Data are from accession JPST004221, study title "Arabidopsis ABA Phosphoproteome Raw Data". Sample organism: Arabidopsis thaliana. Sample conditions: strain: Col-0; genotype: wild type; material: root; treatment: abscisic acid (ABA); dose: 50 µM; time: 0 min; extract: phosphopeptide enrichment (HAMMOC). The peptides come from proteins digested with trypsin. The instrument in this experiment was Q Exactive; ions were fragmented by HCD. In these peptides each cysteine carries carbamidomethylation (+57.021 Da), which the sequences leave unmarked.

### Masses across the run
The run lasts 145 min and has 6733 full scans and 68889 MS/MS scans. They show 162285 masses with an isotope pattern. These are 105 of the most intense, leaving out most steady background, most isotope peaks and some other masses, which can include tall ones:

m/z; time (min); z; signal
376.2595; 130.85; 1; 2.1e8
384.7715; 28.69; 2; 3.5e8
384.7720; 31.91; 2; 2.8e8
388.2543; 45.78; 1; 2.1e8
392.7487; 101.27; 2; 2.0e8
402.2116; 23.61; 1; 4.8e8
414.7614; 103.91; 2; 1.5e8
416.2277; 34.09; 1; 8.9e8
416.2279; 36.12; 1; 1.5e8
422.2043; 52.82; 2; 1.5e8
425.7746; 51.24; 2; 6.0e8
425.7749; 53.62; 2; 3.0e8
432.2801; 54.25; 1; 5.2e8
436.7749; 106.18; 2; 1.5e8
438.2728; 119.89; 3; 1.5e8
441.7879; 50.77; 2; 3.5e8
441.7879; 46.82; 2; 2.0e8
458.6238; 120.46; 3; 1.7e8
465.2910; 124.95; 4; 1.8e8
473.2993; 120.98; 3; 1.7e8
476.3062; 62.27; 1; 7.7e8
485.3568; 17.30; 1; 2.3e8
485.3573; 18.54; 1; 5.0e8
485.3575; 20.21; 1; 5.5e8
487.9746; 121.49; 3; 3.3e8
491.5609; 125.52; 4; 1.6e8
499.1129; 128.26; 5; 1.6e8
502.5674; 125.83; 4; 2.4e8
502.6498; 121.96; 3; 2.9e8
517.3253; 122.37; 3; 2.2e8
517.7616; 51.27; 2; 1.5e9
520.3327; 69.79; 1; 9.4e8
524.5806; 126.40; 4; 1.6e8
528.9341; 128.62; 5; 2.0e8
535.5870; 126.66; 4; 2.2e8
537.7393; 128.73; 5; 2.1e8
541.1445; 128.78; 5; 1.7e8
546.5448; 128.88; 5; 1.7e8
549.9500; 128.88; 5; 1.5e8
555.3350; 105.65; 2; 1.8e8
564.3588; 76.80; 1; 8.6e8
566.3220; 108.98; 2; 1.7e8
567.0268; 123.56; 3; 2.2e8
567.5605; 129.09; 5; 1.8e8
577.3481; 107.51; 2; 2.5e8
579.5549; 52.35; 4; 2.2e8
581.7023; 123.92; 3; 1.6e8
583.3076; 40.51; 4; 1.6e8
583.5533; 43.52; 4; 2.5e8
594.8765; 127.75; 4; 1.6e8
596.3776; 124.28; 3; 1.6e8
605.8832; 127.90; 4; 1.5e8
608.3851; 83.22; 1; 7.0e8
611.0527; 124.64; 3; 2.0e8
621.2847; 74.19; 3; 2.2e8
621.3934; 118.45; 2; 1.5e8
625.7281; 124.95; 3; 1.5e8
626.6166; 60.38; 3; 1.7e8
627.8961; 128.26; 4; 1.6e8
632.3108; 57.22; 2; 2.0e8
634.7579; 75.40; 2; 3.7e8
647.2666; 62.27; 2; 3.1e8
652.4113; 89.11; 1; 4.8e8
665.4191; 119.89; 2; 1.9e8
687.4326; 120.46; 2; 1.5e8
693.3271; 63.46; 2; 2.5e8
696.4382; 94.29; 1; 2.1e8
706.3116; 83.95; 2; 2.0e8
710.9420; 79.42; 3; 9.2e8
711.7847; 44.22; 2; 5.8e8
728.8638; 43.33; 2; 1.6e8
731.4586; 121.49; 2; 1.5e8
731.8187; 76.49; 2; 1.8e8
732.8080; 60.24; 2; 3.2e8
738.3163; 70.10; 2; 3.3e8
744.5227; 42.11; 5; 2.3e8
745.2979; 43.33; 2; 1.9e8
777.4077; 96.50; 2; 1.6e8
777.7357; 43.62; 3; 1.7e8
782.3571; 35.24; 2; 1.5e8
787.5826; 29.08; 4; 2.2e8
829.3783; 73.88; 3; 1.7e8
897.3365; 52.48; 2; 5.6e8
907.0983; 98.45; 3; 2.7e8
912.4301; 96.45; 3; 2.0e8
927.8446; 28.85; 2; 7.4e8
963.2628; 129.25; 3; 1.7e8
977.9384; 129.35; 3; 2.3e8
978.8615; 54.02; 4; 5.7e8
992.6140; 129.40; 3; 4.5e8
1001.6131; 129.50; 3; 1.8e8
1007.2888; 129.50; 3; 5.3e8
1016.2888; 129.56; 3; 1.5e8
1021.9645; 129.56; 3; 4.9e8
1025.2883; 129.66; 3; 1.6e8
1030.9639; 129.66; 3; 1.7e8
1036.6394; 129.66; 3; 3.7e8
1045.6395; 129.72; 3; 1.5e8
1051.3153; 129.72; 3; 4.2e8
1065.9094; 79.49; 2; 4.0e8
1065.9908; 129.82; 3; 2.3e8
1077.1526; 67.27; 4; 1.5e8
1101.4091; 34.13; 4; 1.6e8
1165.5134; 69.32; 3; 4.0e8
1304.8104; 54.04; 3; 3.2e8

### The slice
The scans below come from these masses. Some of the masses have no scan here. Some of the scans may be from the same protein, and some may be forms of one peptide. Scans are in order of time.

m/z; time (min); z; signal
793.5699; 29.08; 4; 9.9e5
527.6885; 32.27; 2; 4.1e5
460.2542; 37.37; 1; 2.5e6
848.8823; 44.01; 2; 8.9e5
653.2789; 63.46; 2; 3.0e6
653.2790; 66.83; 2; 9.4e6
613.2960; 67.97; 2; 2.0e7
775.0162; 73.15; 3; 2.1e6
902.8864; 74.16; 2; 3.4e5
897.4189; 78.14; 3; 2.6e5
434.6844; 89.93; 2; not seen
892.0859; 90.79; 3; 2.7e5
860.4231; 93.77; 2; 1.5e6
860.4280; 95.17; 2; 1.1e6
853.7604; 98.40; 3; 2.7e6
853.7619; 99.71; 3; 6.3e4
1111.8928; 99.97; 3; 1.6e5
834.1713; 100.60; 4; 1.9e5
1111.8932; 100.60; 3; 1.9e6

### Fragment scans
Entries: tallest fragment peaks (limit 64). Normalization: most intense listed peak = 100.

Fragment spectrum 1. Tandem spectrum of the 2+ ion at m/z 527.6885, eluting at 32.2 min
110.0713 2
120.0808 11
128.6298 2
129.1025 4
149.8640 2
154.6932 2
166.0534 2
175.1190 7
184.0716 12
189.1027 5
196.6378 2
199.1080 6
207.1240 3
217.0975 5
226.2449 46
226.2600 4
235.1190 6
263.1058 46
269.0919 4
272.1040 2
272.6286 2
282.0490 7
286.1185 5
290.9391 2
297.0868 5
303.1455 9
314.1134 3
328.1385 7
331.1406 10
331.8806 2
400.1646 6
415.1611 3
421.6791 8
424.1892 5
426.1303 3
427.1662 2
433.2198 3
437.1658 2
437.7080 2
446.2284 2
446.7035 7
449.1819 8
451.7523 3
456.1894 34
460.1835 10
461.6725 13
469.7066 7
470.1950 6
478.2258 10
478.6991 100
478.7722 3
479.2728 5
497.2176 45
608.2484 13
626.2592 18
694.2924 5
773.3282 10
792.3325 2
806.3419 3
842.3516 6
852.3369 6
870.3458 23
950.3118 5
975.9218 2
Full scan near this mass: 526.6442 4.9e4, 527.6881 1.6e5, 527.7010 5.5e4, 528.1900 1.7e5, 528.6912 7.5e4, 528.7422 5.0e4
Peak identities: y1 166.05, y2 263.11, y3 400.16, y4 497.22, y5 626.26, y6 773.33, b2 282.05, y2-64 199.11, y4-64 433.22, y5-18 608.25, y7-98 842.35, y7-98^2 421.68, b2-98 184.07, b3-98 331.14, b4-98 460.18, b6-98 694.29, prec-98^2 478.70, PH-28 internal 207.12, PH internal 235.12, Imm-H 110.07, Imm-F 120.08
Ranked matches:
1. NS(+79.97)FEPHPM(+15.99): 99%
Source protein: Alkaline/neutral invertase CINV1 (CINV1, Q9LQF2) (or a close relative)

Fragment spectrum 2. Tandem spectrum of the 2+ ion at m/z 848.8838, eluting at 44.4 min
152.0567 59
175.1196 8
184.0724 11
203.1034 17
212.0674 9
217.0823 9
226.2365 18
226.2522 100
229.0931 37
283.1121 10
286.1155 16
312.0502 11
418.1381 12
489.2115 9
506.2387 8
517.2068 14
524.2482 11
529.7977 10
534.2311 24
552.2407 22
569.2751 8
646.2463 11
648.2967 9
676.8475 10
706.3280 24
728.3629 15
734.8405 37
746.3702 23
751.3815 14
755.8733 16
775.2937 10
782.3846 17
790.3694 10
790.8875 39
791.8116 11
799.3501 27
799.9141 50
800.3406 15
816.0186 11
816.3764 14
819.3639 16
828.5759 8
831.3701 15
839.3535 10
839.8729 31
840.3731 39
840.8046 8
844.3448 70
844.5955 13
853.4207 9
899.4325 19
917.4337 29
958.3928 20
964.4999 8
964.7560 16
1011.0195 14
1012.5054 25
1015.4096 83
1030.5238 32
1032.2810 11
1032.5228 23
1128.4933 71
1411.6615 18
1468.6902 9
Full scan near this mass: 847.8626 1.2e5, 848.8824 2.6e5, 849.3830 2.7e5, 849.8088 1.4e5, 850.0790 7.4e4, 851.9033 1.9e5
Peak identities: y6 646.25, y8 844.34, y9 958.39, y10 1015.41, y11 1128.49, y14 1411.66, y14^2 706.33, y15 1468.69, y15^2 734.84, b2 229.09, b3 286.12, b6 569.28, b9 853.42, y8-98 746.37, y10-98 917.43, y11-98 1030.52, b2-17 212.07, b6-17 552.24, prec-18^2 839.87, prec-17^2 840.37, TT internal 203.10
Ranked matches:
1. NNGPSVLGNPTTSSGS(+79.97)K: 65%
2. NNGPSVLGNPTTSS(+79.97)GSK: 10%
3. NNGPSVLGNPTTS(+79.97)SGSK: 5%
Too few site-determining ions to place the modification firmly.
Source protein: Protein TIME FOR COFFEE (TIC, Q94KE2)

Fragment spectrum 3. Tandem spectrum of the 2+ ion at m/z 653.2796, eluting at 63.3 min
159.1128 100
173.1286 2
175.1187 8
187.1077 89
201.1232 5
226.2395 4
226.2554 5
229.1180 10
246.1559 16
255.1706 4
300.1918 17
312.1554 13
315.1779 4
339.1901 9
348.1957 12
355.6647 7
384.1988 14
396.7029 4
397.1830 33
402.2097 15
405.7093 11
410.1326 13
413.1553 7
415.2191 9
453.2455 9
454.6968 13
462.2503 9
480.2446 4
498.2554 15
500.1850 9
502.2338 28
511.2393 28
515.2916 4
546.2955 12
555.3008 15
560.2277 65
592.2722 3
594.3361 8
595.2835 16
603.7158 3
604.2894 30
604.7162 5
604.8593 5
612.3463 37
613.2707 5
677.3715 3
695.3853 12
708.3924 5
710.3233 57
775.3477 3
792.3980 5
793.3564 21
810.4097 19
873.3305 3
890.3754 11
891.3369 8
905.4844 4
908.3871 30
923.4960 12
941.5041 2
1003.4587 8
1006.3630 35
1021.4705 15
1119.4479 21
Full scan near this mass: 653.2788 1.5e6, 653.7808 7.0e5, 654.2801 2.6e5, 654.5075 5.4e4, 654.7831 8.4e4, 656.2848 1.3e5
Peak identities: y1 175.12, y2 246.16, y3 413.16, y4 500.19, y5 613.27, y6 710.32, y6^2 355.66, y7 891.34, y8 1006.36, y9 1119.45, y9^2 560.23, b2 187.11, b3 300.19, b4 415.22, y3-98 315.18, y4-98 402.21, y5-98 515.29, y6-98 612.35, y7-98 793.36, y7-18 873.33, y7-98^2 397.18, y8-98 908.39, y8-98^2 454.70, y9-98 1021.47, y9-98^2 511.24, b5-98 498.26, b7-98 708.39, a2 159.11, prec-98^2 604.29, LS-28 internal 173.13, LS internal 201.12, LD internal 229.12, LDT(+79.97) internal 410.13
Ranked matches:
1. SVLDT(+79.97)PLSS(+79.97)AR: 98%
Source protein: Alkaline/neutral invertase CINV1 (CINV1, Q9LQF2)

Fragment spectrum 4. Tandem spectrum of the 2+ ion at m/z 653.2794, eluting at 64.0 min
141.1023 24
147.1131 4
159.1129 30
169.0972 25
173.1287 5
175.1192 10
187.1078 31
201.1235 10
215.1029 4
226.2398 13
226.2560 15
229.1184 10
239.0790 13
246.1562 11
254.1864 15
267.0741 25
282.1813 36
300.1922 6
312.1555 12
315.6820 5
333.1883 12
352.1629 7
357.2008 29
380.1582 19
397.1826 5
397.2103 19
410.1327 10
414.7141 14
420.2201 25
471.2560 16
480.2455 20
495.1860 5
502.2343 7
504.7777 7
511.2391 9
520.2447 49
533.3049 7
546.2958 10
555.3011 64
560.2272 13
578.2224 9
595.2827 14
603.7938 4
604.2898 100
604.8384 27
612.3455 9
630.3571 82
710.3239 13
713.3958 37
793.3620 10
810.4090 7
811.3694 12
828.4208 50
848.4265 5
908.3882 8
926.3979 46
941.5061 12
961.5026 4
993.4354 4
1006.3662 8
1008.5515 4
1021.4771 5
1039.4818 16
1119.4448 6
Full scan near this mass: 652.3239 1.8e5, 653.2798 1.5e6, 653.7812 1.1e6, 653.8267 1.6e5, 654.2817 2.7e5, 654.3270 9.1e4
Peak identities: y1 175.12, y2 246.16, y3 333.19, y4 420.22, y5 533.30, y6 630.36, y6^2 315.68, y7 811.37, y8 926.40, y9 1039.48, y9^2 520.24, b2 267.07, b3 380.16, b4 495.19, y6-18 612.35, y7-98 713.40, y7-18 793.36, y7-98^2 357.20, y7-18^2 397.18, y8-98 828.42, y8-18 908.39, y8-98^2 414.71, y9-98 941.51, y9-18 1021.48, y9-98^2 471.26, y9-18^2 511.24, b2-98 169.10, b3-98 282.18, b4-98 397.21, b5-98 578.22, a2 239.08, a3 352.16, prec-98^2 604.29, LS-28 internal 173.13, LS internal 201.12, LD internal 229.12, LDT(+79.97) internal 410.13
Ranked matches:
1. S(+79.97)VLDT(+79.97)PLSSAR: 99%
Source protein: Alkaline/neutral invertase CINV1 (CINV1, Q9LQF2)

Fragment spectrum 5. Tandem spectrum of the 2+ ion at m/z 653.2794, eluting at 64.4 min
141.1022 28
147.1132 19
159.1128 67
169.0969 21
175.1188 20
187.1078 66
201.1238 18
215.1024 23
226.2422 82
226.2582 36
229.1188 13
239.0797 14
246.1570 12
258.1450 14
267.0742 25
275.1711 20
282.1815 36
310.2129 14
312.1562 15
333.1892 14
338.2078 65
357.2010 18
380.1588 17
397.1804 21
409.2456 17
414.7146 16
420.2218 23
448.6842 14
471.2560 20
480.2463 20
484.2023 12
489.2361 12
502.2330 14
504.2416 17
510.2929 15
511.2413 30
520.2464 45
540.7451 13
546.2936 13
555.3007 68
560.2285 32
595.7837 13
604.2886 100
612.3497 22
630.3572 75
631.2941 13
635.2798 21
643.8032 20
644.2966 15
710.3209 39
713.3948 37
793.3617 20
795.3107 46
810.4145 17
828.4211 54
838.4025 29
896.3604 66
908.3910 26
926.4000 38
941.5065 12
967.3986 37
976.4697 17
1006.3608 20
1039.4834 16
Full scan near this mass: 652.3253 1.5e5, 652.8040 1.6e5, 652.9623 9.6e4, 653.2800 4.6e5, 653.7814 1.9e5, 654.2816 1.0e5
Same precursor as scan 4 and at about the same time. Recurring here: scan 4's y1, y2, y3, y4, y6, y8, y9 and y9^2.
Peak identities: y1 175.12, y2 246.16, y3 333.19, y4 420.22, y6 630.36, y8 926.40, y9 1039.48, y9^2 520.25, b2 267.07, b3 380.16, y6-18 612.35, y7-98 713.39, y7-18 793.36, y7-98^2 357.20, y7-18^2 397.18, y8-98 828.42, y8-18 908.39, y8-98^2 414.71, y9-98 941.51, y9-98^2 471.26, y9-18^2 511.24, b2-98 169.10, b3-98 282.18, a2 239.08, prec-98^2 604.29, LS internal 201.12, LD internal 229.12
Ranked matches:
1. S(+79.97)VLDT(+79.97)PLSSAR: 90%
2. S(+79.97)VLDTPLS(+79.97)SAR: 5%
Too few site-determining ions to place the modification firmly.
Source protein: Alkaline/neutral invertase CINV1 (CINV1, Q9LQF2)

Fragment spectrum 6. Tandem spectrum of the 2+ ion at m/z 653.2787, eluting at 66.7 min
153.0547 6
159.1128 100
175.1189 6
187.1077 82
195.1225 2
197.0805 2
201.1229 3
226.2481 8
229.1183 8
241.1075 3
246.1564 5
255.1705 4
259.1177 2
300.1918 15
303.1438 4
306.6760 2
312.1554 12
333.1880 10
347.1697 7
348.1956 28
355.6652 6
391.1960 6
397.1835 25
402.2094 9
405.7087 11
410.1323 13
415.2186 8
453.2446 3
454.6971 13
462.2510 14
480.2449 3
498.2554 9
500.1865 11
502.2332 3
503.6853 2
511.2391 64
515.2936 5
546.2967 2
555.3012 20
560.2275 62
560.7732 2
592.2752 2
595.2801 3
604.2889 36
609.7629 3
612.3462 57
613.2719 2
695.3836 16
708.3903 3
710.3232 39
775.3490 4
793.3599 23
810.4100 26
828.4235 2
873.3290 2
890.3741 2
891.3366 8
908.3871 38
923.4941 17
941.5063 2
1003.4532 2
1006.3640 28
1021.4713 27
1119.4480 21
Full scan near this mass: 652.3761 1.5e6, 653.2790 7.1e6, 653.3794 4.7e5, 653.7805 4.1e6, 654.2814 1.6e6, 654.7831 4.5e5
The same precursor as scan 4, but 3 min later. A modification may sit on another residue here, which would move the fragments between the two sites. Recurring here: that scan's y1, y2 and y3.
Peak identities: y1 175.12, y2 246.16, y3 333.19, y4 500.19, y5 613.27, y6 710.32, y6^2 355.67, y7 891.34, y8 1006.36, y8^2 503.69, y9 1119.45, y9^2 560.23, y10^2 609.76, b2 187.11, b3 300.19, b4 415.22, y4-98 402.21, y5-98 515.29, y6-98 612.35, y6-98^2 306.68, y7-98 793.36, y7-18 873.33, y7-98^2 397.18, y8-98 908.39, y8-98^2 454.70, y9-98 1021.47, y9-98^2 511.24, y10-98^2 560.77, b5-98 498.26, b7-98 708.39, a2 159.11, prec-98^2 604.29, LD-28 internal 201.12, LD internal 229.12, LDT(+79.97) internal 410.13
Ranked matches:
1. SVLDT(+79.97)PLS(+79.97)SAR: 95%
Source protein: Alkaline/neutral invertase CINV1 (CINV1, Q9LQF2)

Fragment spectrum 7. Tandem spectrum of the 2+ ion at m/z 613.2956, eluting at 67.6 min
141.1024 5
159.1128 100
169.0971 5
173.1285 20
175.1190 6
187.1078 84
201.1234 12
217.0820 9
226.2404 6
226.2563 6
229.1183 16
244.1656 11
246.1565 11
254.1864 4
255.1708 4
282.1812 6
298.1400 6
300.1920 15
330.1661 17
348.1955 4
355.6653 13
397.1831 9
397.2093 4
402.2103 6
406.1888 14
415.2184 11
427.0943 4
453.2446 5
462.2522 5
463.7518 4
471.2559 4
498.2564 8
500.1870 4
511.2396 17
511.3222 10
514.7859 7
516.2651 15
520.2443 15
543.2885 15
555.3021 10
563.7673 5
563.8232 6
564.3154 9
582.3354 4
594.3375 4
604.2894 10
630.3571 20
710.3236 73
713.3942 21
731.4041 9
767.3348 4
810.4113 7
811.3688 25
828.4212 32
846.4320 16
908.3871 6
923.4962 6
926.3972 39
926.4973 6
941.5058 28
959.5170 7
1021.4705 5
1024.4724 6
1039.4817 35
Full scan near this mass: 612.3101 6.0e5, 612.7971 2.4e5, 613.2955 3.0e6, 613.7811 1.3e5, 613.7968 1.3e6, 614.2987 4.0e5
Peak identities: y1 175.12, y2 246.16, y4 500.19, y6 710.32, y6^2 355.67, y7 811.37, y7^2 406.19, y8 926.40, y9 1039.48, y9^2 520.24, b2 187.11, b3 300.19, b4 415.22, b5 516.27, y4-98 402.21, y7-98 713.39, y7-18^2 397.18, y8-98 828.42, y8-18 908.39, y9-98 941.51, y9-18 1021.47, y9-98^2 471.26, y9-18^2 511.24, b2-18 169.10, b3-18 282.18, b4-18 397.21, b5-18 498.26, a2 159.11, prec-18^2 604.29, LS-28 internal 173.13, LS internal 201.12, DT internal 217.08, LD internal 229.12, LDT internal 330.17
Ranked matches:
1. SVLDTPLSS(+79.97)AR: 50%
2. SVLDTPLS(+79.97)SAR: 50%
Too few site-determining ions to place the modification firmly.
Source protein: Alkaline/neutral invertase CINV1 (CINV1, Q9LQF2)

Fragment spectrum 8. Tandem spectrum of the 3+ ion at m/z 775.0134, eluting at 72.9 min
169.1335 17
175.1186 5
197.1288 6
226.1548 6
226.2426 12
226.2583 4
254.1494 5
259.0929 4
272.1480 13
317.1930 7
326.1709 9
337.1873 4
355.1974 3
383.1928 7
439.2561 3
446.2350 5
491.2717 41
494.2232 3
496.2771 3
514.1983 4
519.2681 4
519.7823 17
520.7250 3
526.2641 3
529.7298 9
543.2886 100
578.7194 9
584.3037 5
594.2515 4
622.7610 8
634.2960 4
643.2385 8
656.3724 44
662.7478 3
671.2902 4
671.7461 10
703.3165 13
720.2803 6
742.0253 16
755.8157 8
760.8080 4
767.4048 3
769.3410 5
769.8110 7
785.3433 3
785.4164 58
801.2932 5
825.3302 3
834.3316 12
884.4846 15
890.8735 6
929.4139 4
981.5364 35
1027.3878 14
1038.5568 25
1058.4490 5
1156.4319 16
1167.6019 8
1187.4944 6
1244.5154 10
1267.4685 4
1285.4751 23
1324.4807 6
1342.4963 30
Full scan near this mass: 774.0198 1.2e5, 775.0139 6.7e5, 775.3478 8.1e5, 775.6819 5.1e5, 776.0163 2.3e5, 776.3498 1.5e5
Peak identities: y1 175.12, y3 317.19, y4 446.24, y5 543.29, y5^2 272.15, y6 656.37, y7 785.42, y8 884.48, y9 981.54, y9^2 491.27, y10 1038.56, y10^2 519.78, y11 1167.60, y11^2 584.30, b5 519.27, b6 634.30, b7 801.29, b9 1027.39, b9^2 514.20, b10 1156.43, b10^2 578.72, b11 1285.48, b11^2 643.24, b12 1342.50, b12^2 671.75, b13^2 720.28, b14^2 769.81, b15^2 834.33, b16^2 890.87, y5-17 526.26, y7-18 767.40, b7-98 703.32, b9-98 929.41, b10-98 1058.45, b10-98^2 529.73, b11-98 1187.49, b11-18 1267.47, b11-98^2 594.25, b12-98 1244.52, b12-18 1324.48, b12-98^2 622.76, b12-18^2 662.75, b13-98^2 671.29, b14-18^2 760.81, b15-98^2 785.34, b15-18^2 825.33, prec-17^3 769.34, PV-28 internal 169.13, PV internal 197.13, GPV internal 254.15, EE internal 259.09, PVE internal 326.17, EGPV internal 383.19, PVEL internal 439.26
Ranked matches:
1. AGSFRDS(+79.97)PEEEGPVELPEAAR: 99%
Source protein: Protein TIME FOR COFFEE (TIC, Q94KE2)

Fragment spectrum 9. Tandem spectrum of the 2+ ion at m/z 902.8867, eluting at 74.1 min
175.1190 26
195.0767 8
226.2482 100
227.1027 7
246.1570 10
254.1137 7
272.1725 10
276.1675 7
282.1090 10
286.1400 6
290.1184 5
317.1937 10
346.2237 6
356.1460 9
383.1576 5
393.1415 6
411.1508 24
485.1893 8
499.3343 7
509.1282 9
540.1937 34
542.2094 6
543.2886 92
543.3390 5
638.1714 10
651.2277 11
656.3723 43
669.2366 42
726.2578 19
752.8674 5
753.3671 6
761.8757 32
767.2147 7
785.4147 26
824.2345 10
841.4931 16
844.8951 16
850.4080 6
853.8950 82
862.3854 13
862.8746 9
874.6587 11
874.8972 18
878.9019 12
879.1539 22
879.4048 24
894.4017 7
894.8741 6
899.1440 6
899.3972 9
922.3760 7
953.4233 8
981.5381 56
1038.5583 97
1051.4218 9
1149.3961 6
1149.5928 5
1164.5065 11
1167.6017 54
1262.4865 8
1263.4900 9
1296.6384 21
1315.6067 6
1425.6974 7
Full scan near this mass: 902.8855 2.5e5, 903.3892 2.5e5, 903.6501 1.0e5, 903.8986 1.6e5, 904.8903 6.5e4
Against scan 8, the neutral mass is about 518.26 Da lighter. Shared peaks include that scan's y1, y3, y5, y6, y7, y9, y10 and y11. Moved by the same mass: scan 8's b9 to 509.13 (b4 here), b10 to 638.17 (b5 here), b11 to 767.21 (b6 here), b12 to 824.23 (b7 here).
Peak identities: y1 175.12, y2 246.16, y3 317.19, y5 543.29, y6 656.37, y7 785.41, y9 981.54, y10 1038.56, y11 1167.60, y12 1296.64, y13 1425.70, y14^2 761.88, b4 509.13, b5 638.17, b6 767.21, b7 824.23, b10 1149.40, b11 1262.49, y11-18 1149.59, y14-18^2 752.87, y14-17^2 753.37, b3-98 282.11, b4-98 411.15, b5-98 540.19, b6-98 669.24, b7-98 726.26, b9-98 922.38, b10-98 1051.42, b11-98 1164.51, prec-98^2 853.90, PE internal 227.10, PEE internal 356.15, PEEE internal 485.19, PEEEG internal 542.21, b11 M+1 1263.49
Ranked matches:
1. DS(+79.97)PEEEGPVELPEAAR: 99%
Source protein: Protein TIME FOR COFFEE (TIC, Q94KE2)

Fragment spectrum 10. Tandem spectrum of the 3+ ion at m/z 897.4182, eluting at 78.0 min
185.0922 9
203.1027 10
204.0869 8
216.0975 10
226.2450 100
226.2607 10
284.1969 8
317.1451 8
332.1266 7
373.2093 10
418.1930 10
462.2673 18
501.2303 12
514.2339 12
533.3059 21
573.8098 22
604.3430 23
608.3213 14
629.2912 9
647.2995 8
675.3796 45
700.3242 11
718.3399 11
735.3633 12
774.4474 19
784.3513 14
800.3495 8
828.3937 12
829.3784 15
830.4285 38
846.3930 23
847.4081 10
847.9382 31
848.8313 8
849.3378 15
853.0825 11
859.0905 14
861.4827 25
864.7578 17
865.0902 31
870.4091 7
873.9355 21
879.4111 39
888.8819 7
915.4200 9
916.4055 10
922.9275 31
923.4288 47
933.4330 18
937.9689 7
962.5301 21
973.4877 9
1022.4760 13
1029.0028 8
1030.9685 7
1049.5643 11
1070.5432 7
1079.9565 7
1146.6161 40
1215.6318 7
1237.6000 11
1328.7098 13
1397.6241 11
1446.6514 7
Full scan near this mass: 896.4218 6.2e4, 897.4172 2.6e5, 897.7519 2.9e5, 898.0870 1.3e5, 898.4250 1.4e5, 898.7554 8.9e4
Peak identities: y4 462.27, y5 533.31, y6 604.34, y7 675.38, y8 774.45, y9 861.48, y10 962.53, y11 1049.56, y12 1146.62, y12^2 573.81, y17^2 879.41, y18^2 922.93, y20^2 1022.48, b2 203.10, b3 317.15, b4 418.19, b6 647.30, b7 718.34, b8 846.39, b9 933.43, y13-98 1215.63, y13-98^2 608.32, y14-98 1328.71, y17-98^2 830.43, y17-64^2 847.41, y17-18^2 870.41, y18-98^2 873.94, y19-98^2 937.97, y20-98^2 973.49, b2-18 185.09, b5-18 501.23, b6-18 629.29, b7-18 700.32, b8-18 828.39, b8-17 829.38, b9-18 915.42, b9-17 916.41, b14-98 1446.65, prec-98^3 864.76, TN internal 216.10, PSM(+15.99) internal 332.13, prec-98^3 M+1 865.09, y18^2 M+1 923.43
Ranked matches:
1. TTNTTQAQSPSM(+15.99)LS(+79.97)PSTSVAAASSLR: 98%
Source protein: Protein TIME FOR COFFEE (TIC, Q94KE2)

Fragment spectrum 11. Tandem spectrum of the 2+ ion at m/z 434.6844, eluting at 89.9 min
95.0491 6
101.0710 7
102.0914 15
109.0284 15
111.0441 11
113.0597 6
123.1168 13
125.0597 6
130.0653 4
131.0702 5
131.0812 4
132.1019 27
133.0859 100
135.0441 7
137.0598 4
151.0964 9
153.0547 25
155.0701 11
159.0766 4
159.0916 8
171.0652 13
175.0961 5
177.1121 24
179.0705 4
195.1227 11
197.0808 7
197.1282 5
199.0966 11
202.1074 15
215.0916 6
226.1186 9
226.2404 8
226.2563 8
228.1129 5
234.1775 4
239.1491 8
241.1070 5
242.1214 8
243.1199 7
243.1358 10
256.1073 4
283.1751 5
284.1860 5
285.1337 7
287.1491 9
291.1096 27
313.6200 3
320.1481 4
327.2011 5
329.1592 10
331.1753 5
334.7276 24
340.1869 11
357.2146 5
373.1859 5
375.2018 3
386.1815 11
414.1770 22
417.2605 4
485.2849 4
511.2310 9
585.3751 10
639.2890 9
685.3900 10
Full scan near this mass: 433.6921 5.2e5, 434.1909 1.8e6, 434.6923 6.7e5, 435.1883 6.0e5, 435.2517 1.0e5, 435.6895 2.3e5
Peak identities: y1 132.10, y3 357.21, b2 159.08, y2-17 243.14, y3-17 340.19, b4-98 414.18, b5-98 511.23, b6-98 639.29, a2 131.08, Imm-Q 101.07, Imm-W 159.09
Ranked matches:
1. SAS(+79.97)WPQL: 85%
2. S(+79.97)ASWPQL: 10%
Too few site-determining ions to place the modification firmly.
Source protein: Alkaline/neutral invertase CINV1 (CINV1, Q9LQF2)

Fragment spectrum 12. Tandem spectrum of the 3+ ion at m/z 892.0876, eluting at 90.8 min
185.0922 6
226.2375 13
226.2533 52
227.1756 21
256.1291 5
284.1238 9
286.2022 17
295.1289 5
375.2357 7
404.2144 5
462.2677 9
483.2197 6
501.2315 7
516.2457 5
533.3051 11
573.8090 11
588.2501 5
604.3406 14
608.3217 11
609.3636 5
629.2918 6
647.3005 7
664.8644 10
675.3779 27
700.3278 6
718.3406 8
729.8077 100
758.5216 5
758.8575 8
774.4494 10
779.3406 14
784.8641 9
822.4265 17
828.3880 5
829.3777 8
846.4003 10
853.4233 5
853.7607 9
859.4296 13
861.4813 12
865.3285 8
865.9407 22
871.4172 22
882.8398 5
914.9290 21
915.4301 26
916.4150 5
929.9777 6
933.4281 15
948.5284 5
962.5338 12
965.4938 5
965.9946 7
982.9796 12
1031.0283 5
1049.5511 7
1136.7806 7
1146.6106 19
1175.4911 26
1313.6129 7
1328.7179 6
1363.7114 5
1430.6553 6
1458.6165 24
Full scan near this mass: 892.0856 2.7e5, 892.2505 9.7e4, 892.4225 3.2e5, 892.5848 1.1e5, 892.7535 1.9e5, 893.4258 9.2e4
Against scan 10, the neutral mass is about 15.99 Da lighter. Shared peaks include that scan's y6, y7, y8, y9, y10, y11, y12 and y12^2. Moved by the same mass, divided by the ion's charge: that scan's y17^2 to 871.42, y18^2 to 914.93.
Peak identities: y3 375.24, y4 462.27, y5 533.31, y6 604.34, y7 675.38, y8 774.45, y9 861.48, y10 962.53, y11 1049.55, y12 1146.61, y12^2 573.81, y13 1313.61, y17^2 871.42, y18^2 914.93, b6 647.30, b7 718.34, b8 846.40, b9 933.43, y13-98^2 608.32, y14-98 1328.72, y14-98^2 664.86, y17-98^2 822.43, y18-98^2 865.94, y19-98^2 929.98, y20-98^2 965.49, b2-18 185.09, b5-18 501.23, b6-18 629.29, b7-18 700.33, b8-18 828.39, b8-17 829.38, b9-18 915.43, b9-17 916.42, b14-98 1430.66, prec-98^3 859.43, y20-98^2 M+1 965.99
Ranked matches:
1. TTNTTQAQSPSMLS(+79.97)PSTSVAAASSLR: 99%
Source protein: Protein TIME FOR COFFEE (TIC, Q94KE2)

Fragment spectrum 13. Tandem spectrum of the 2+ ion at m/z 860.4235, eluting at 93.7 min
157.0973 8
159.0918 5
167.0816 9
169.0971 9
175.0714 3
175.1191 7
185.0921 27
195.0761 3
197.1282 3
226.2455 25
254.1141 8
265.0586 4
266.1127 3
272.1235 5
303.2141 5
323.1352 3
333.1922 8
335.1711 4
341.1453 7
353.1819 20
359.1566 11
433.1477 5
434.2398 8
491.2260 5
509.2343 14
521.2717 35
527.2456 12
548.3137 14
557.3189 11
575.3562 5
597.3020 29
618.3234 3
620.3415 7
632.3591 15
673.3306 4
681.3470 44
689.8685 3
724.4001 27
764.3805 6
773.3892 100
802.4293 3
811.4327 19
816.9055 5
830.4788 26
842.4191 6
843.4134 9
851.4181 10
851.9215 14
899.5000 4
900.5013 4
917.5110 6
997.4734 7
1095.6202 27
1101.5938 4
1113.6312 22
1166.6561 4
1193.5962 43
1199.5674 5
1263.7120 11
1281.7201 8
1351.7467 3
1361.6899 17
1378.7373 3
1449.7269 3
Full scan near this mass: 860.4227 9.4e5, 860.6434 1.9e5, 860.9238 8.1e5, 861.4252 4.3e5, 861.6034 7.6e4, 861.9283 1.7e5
Peak identities: y2 333.19, y3 434.24, y4 521.27, y5 620.34, y7 830.48, y8 997.47, y10 1193.60, y10^2 597.30, y12 1361.69, y12^2 681.35, y14^2 773.39, y15^2 816.91, b2 175.07, b3 272.12, b4 359.16, b6 527.25, b12 1199.57, y8-98 899.50, y10-98 1095.62, y10-98^2 548.31, y11-98 1166.66, y12-98 1263.71, y12-98^2 632.36, y14-98^2 724.40, y14-18^2 764.38, b3-18 254.11, b4-18 341.15, b6-18 509.23, b12-98 1101.59, prec-98^2 811.43, prec-18^2 851.42, SP-28 internal 157.10, SP-18 internal 167.08, PA internal 169.10, SP internal 185.09, PV internal 197.13, S(+79.97)P internal 265.06, PSPA internal 353.18, PVS(+79.97)PLV internal 673.33, Imm-W 159.09, prec-18^2 M+1 851.92, y8-98 M+1 900.50
Ranked matches:
1. SSPSPAPVS(+79.97)PLVSTWK: 99%
Source protein: Protein TIME FOR COFFEE (TIC, Q94KE2)

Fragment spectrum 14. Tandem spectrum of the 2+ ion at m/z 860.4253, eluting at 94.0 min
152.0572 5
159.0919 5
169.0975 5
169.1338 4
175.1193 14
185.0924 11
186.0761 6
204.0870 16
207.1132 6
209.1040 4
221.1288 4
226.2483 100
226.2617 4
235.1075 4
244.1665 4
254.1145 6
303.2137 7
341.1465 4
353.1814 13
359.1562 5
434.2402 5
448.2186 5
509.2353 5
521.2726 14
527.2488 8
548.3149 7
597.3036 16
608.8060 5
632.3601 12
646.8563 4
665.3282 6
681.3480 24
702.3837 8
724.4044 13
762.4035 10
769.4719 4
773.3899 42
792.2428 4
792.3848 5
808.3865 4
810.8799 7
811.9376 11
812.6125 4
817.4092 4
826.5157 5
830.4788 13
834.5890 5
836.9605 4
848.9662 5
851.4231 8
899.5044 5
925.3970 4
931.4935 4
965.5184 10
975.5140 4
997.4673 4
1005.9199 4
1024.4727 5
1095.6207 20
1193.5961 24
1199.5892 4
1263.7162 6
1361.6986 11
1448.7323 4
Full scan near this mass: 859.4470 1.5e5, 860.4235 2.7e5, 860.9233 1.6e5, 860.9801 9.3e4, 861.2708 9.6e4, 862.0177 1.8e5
The same precursor as scan 13 and at about the same time. Recurring here: that scan's y4, y7, y8, y10, y10^2, y12, y12^2 and y14^2.
Peak identities: y3 434.24, y4 521.27, y7 830.48, y8 997.47, y10 1193.60, y10^2 597.30, y12 1361.70, y12^2 681.35, y13 1448.73, y14^2 773.39, b4 359.16, b6 527.25, y8-98 899.50, y10-98 1095.62, y10-98^2 548.31, y12-98 1263.72, y12-98^2 632.36, y14-98^2 724.40, y15-17^2 808.39, b3-18 254.11, b4-18 341.15, b6-18 509.24, b9-98 792.38, prec-18^2 851.42, PA internal 169.10, SP internal 185.09, PSPA internal 353.18, Imm-W 159.09
Ranked matches:
1. SSPSPAPVS(+79.97)PLVSTWK: 99%
Source protein: Protein TIME FOR COFFEE (TIC, Q94KE2)

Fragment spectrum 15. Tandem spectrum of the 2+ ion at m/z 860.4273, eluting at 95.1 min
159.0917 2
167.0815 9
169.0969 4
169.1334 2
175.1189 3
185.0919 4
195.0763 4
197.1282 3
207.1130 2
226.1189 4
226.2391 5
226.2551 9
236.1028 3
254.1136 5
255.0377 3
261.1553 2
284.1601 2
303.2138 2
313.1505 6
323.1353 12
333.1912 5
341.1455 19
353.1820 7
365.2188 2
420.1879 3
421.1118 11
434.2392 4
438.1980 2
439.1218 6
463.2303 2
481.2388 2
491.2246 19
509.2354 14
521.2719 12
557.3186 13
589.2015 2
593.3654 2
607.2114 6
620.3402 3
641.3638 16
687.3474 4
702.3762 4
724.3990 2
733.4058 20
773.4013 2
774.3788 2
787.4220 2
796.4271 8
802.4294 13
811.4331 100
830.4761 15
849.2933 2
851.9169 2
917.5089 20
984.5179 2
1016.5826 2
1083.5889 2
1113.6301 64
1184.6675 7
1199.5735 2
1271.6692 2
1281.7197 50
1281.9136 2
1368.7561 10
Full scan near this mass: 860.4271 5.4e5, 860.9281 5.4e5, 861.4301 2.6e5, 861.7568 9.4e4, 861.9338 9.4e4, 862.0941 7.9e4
The same precursor as scan 14. A modification may sit on another residue here, which would move the fragments between the two sites. Shared peaks include scan 14's y3, y4 and y7.
Peak identities: y2 333.19, y3 434.24, y4 521.27, y5 620.34, y7 830.48, y8 917.51, y9 1016.58, y10 1113.63, y10^2 557.32, y11 1184.67, y12 1281.72, y12^2 641.36, y13 1368.76, y14^2 733.41, b2 255.04, b4 439.12, b6 607.21, b12 1199.57, y14-18^2 724.40, b3-98 254.11, b4-98 341.15, b4-18 421.11, b5-98 438.20, b6-98 509.24, b6-18 589.20, prec-98^2 811.43, PS-18 internal 167.08, PA internal 169.10, PV-28 internal 169.13, PS internal 185.09, PV internal 197.13, PVS internal 284.16, PSPA internal 353.18, PAPV internal 365.22, PVSPLV internal 593.37, Imm-W 159.09
Ranked matches:
1. SS(+79.97)PSPAPVSPLVSTWK: 65%
2. S(+79.97)SPSPAPVSPLVSTWK: 25%
Too few site-determining ions to place the modification firmly.
Source protein: Protein TIME FOR COFFEE (TIC, Q94KE2)

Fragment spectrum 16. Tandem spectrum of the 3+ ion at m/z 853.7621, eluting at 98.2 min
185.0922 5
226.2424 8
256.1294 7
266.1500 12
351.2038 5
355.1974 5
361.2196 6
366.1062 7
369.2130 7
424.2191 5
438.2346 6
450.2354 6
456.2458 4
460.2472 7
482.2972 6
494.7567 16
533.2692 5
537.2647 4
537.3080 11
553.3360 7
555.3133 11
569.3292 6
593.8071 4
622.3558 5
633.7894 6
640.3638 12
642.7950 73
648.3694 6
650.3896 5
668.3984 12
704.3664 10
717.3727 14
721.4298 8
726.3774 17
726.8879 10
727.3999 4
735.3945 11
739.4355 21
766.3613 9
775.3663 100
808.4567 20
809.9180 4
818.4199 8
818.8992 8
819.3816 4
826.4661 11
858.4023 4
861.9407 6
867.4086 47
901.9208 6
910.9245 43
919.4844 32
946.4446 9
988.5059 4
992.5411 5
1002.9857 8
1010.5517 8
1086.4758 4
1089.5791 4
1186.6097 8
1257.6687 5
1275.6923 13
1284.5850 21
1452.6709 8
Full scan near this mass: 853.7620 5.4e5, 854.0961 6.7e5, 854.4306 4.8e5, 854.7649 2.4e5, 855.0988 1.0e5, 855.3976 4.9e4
Peak identities: y3 361.22, y6 648.37, y7 735.39, y9 919.48, y9^2 460.25, y10 1086.48, y12 1284.59, y12^2 642.80, y14 1452.67, y15^2 775.37, y17^2 867.41, y18^2 910.92, y19^2 946.44, y20^2 1002.99, b4 355.20, b6 555.31, b7 668.40, b8 739.44, b9 826.47, b11 1010.55, b14 1275.69, y10-98 988.51, y10-98^2 494.76, y12-98 1186.61, y12-98^2 593.81, y12-18^2 633.79, y15-98^2 726.38, y15-18^2 766.36, y17-98^2 818.42, y17-18^2 858.40, y18-98^2 861.94, y18-18^2 901.92, b3-18 266.15, b5-18 424.22, b6-18 537.31, b7-18 650.39, b8-18 721.43, b9-18 808.46, b11-18 992.54, SP internal 185.09, SPA internal 256.13, PTS(+79.97) internal 366.11, PASI internal 369.21, PSPPA internal 450.24, PASIL internal 482.30, PASILA internal 553.34
Ranked matches:
1. VSPASILASPSPPAPTS(+79.97)PSSSSISVR: 99%
Source protein: Protein TIME FOR COFFEE (TIC, Q94KE2)

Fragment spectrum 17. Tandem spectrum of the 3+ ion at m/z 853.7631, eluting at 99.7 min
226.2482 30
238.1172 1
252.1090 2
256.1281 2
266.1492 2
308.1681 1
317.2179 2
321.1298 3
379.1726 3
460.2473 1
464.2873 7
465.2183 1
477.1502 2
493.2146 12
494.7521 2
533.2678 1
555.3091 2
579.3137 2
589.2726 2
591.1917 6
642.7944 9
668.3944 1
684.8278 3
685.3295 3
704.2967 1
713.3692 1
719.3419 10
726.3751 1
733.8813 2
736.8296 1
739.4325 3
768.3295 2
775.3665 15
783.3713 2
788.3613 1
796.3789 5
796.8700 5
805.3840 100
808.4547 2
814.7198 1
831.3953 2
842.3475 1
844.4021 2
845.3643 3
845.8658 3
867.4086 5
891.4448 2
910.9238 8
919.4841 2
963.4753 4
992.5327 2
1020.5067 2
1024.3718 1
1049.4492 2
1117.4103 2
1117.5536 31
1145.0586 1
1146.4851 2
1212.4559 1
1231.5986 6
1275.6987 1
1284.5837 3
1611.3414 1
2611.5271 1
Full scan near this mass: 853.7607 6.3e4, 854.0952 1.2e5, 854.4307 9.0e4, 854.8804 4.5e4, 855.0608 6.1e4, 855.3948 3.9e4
The same precursor as scan 16. Shared peaks include scan 16's b14, y9, y9^2, y12, y12^2, y15^2, y17^2 and y18^2.
Peak identities: y9 919.48, y9^2 460.25, y12 1284.58, y12^2 642.79, y15^2 775.37, y17^2 867.41, y18^2 910.92, b6 555.31, b7 668.39, b8 739.43, b14 1275.70, y10-98^2 494.75, y15-98^2 726.38, b3-18 266.15, b9-18 808.45, b11-18 992.53
Ranked matches:
1. VSPASILASPSPPAPTS(+79.97)PSSSSISVR: 85%
Source protein: Protein TIME FOR COFFEE (TIC, Q94KE2)

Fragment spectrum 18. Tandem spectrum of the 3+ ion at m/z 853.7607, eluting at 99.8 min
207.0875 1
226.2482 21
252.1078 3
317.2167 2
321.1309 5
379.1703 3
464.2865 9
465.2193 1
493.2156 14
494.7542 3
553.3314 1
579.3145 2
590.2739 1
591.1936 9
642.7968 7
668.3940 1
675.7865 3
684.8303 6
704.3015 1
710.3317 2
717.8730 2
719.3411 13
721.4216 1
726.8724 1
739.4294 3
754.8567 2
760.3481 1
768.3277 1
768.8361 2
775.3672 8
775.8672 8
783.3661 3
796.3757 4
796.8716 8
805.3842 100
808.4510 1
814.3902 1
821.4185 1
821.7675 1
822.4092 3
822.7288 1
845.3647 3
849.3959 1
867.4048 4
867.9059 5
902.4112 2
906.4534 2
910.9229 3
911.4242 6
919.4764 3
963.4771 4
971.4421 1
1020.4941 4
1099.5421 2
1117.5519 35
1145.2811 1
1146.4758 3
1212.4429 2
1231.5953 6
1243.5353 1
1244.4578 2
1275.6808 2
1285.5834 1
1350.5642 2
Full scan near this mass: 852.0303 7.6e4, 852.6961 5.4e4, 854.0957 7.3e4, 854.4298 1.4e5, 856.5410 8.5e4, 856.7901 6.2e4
The same precursor as scan 16, but 2 min later. Recurring here: scan 16's b7, b8, b14, y9, y12^2, y15^2, y17^2 and y18^2.
Peak identities: y9 919.48, y12^2 642.80, y15^2 775.37, y17^2 867.40, y18^2 910.92, b7 668.39, b8 739.43, b14 1275.68, y10-98^2 494.75, y18-17^2 902.41, b8-18 721.42, b9-18 808.45, y15^2 M+1 775.87, y17^2 M+1 867.91, y18^2 M+1 911.42
Ranked matches:
1. VSPASILASPSPPAPTS(+79.97)PSSSSISVR: 80%
Source protein: Protein TIME FOR COFFEE (TIC, Q94KE2), if the peptide is right

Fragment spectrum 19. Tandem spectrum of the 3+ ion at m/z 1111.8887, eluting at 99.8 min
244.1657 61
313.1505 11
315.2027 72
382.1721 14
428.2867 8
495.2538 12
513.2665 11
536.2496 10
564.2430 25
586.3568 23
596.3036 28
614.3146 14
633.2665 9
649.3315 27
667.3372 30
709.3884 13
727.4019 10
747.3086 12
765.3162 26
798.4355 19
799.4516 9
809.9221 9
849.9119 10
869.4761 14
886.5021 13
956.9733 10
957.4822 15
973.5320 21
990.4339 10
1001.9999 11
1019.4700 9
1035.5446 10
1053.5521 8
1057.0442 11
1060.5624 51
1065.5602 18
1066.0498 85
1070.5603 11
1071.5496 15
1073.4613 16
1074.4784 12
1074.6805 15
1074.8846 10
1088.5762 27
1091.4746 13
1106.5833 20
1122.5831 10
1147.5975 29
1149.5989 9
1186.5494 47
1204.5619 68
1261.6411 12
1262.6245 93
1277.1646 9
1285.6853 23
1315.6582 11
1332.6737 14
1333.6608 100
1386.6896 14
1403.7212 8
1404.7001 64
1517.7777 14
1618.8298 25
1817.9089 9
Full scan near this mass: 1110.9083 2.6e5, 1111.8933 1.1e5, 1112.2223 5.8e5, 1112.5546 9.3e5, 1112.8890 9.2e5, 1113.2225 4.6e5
Peak identities: y2 244.17, y3 315.20, y4 428.29, y6 586.36, y9 886.50, y10 973.53, y11 1060.56, y12 1147.60, y13 1261.64, y14 1332.67, y15 1403.72, y22^2 1065.56, b5 564.24, b7 765.32, b9 990.43, b10 1091.47, b11 1204.56, y9-17 869.48, y14-17 1315.66, y15-17 1386.69, y22-17^2 1057.04, b6-18 633.27, b7-98 667.34, b7-18 747.31, b10-18 1073.46, b11-98 1106.58, b11-18 1186.55, b16-98 1618.83, a5 536.25, PQS internal 313.15, PQSSI internal 513.27, PQSSIT internal 614.31
Ranked matches:
1. VSS(+79.97)PISNPQTLPQSSITLAANSSSSNVSAIAPK: 75%
2. VS(+79.97)SPISNPQTLPQSSITLAANSSSSNVSAIAPK: 20%
Too few site-determining ions to place the modification firmly.
Source protein: Protein TIME FOR COFFEE (TIC, Q94KE2)

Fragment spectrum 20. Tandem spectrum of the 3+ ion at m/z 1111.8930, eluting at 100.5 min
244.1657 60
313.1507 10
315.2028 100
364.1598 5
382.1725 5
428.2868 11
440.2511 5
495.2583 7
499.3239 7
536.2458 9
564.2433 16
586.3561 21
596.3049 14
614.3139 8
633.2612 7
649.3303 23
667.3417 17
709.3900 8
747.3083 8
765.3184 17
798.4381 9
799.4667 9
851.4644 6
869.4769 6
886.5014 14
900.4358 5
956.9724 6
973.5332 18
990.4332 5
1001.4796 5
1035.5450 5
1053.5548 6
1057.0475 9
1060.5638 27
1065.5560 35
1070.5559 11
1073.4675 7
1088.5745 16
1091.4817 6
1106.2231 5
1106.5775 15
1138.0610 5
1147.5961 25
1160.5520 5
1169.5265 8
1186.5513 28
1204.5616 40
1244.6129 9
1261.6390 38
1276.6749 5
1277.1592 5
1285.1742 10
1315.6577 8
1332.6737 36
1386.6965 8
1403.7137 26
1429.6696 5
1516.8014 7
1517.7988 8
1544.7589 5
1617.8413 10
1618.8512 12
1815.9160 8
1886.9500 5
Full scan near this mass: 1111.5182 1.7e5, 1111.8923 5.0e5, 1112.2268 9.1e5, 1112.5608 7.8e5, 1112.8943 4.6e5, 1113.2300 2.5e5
Peak identities: y2 244.17, y3 315.20, y4 428.29, y5 499.32, y6 586.36, y8 799.47, y9 886.50, y10 973.53, y11 1060.56, y12 1147.60, y13 1261.64, y14 1332.67, y15 1403.71, y16 1516.80, y17 1617.84, y22^2 1065.56, y26^2 1285.17, b5 564.24, b7 765.32, b9 990.43, b10 1091.48, b11 1204.56, b13 1429.67, y9-17 869.48, y13-17 1244.61, y14-17 1315.66, y15-17 1386.70, y22-17^2 1057.05, y26-17^2 1276.67, b6-18 633.26, b7-98 667.34, b7-18 747.31, b10-18 1073.47, b11-98 1106.58, b11-18 1186.55, b16-98 1618.85, a5 536.25, prec-17^3 1106.22, PQS internal 313.15, PQTL internal 440.25, PQSSIT internal 614.31, y16 M+1 1517.80
Ranked matches:
1. VSS(+79.97)PISNPQTLPQSSITLAANSSSSNVSAIAPK: 75%
2. VS(+79.97)SPISNPQTLPQSSITLAANSSSSNVSAIAPK: 20%
Too few site-determining ions to place the modification firmly.
Source protein: Protein TIME FOR COFFEE (TIC, Q94KE2)

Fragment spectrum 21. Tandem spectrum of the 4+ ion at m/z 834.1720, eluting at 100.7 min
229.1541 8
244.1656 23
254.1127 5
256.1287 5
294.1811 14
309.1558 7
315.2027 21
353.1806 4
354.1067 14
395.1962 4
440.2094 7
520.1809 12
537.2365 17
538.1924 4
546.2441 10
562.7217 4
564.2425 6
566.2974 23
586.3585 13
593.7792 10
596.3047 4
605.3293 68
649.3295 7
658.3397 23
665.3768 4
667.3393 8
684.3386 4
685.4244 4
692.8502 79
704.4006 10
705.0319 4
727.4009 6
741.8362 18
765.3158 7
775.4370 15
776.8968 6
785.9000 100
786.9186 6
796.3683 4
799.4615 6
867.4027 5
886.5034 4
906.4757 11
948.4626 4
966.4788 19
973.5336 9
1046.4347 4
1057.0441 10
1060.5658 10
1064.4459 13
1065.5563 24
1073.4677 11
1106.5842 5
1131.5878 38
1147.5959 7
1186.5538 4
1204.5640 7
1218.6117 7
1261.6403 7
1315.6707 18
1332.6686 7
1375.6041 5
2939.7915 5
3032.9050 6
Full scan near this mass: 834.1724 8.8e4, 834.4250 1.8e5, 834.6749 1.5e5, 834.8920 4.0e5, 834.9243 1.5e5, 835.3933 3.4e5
Peak identities: y2 244.17, y3 315.20, y6 586.36, y7 685.42, y8 799.46, y9 886.50, y10 973.53, y11 1060.57, y12 1147.60, y13 1261.64, y14 1332.67, y22^2 1065.56, b3 354.11, b5 564.24, b7 765.32, b11 1204.56, y22-17^2 1057.04, b3-98 256.13, b4-98 353.18, b7-98 667.34, b10-18 1073.47, b11-98 1106.58, b11-18 1186.55
Ranked matches:
1. VSS(+79.97)PISNPQTLPQSSITLAANSSSSNVSAIAPK: 80%
2. VS(+79.97)SPISNPQTLPQSSITLAANSSSSNVSAIAPK: 15%
Too few site-determining ions to place the modification firmly.
Source protein: Protein TIME FOR COFFEE (TIC, Q94KE2)

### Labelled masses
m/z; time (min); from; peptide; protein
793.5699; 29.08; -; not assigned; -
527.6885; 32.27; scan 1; NS(+79.97)FEPHPM(+15.99); CINV1 (or a close relative)
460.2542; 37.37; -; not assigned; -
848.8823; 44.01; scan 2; NNGPSVLGNPTTSSGS(+79.97)K (site uncertain); TIC
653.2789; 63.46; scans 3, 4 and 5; S(+79.97)VLDT(+79.97)PLSSAR; CINV1
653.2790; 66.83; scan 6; SVLDT(+79.97)PLS(+79.97)SAR; CINV1
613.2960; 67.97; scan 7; SVLDTPLSS(+79.97)AR (site uncertain); CINV1
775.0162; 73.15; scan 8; AGSFRDS(+79.97)PEEEGPVELPEAAR; TIC
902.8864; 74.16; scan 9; DS(+79.97)PEEEGPVELPEAAR; TIC
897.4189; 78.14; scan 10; TTNTTQAQSPSM(+15.99)LS(+79.97)PSTSVAAASSLR; TIC
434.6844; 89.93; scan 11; SAS(+79.97)WPQL (site uncertain); CINV1
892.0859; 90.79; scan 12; TTNTTQAQSPSMLS(+79.97)PSTSVAAASSLR; TIC
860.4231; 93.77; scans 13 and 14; SSPSPAPVS(+79.97)PLVSTWK; TIC
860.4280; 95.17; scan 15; SS(+79.97)PSPAPVSPLVSTWK (site uncertain); TIC
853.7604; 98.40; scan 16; VSPASILASPSPPAPTS(+79.97)PSSSSISVR; TIC
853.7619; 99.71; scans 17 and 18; VSPASILASPSPPAPTS(+79.97)PSSSSISVR; TIC
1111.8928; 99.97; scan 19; VSS(+79.97)PISNPQTLPQSSITLAANSSSSNVSAIAPK (site uncertain); TIC
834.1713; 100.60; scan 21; VSS(+79.97)PISNPQTLPQSSITLAANSSSSNVSAIAPK (site uncertain); TIC
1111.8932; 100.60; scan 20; VSS(+79.97)PISNPQTLPQSSITLAANSSSSNVSAIAPK (site uncertain); TIC

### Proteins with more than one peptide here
- Scans 1, 3, 4, 5, 6, 7 and 11: 3 peptides of Alkaline/neutral invertase CINV1 (CINV1, Q9LQF2). These scans cover residues 66-84 and 545-551 of its 551 residues. 1 of the peptides could also come from a close relative.
- Scans 2, 8, 9, 10, 12, 13, 14, 15, 16, 17, 19, 20 and 21: 7 peptides of Protein TIME FOR COFFEE (TIC, Q94KE2). These scans cover residues 26-46, 182-197, 252-277, 349-381, 1276-1301 and 1408-1424 of its 1550 residues. Scan 18 may belong here too.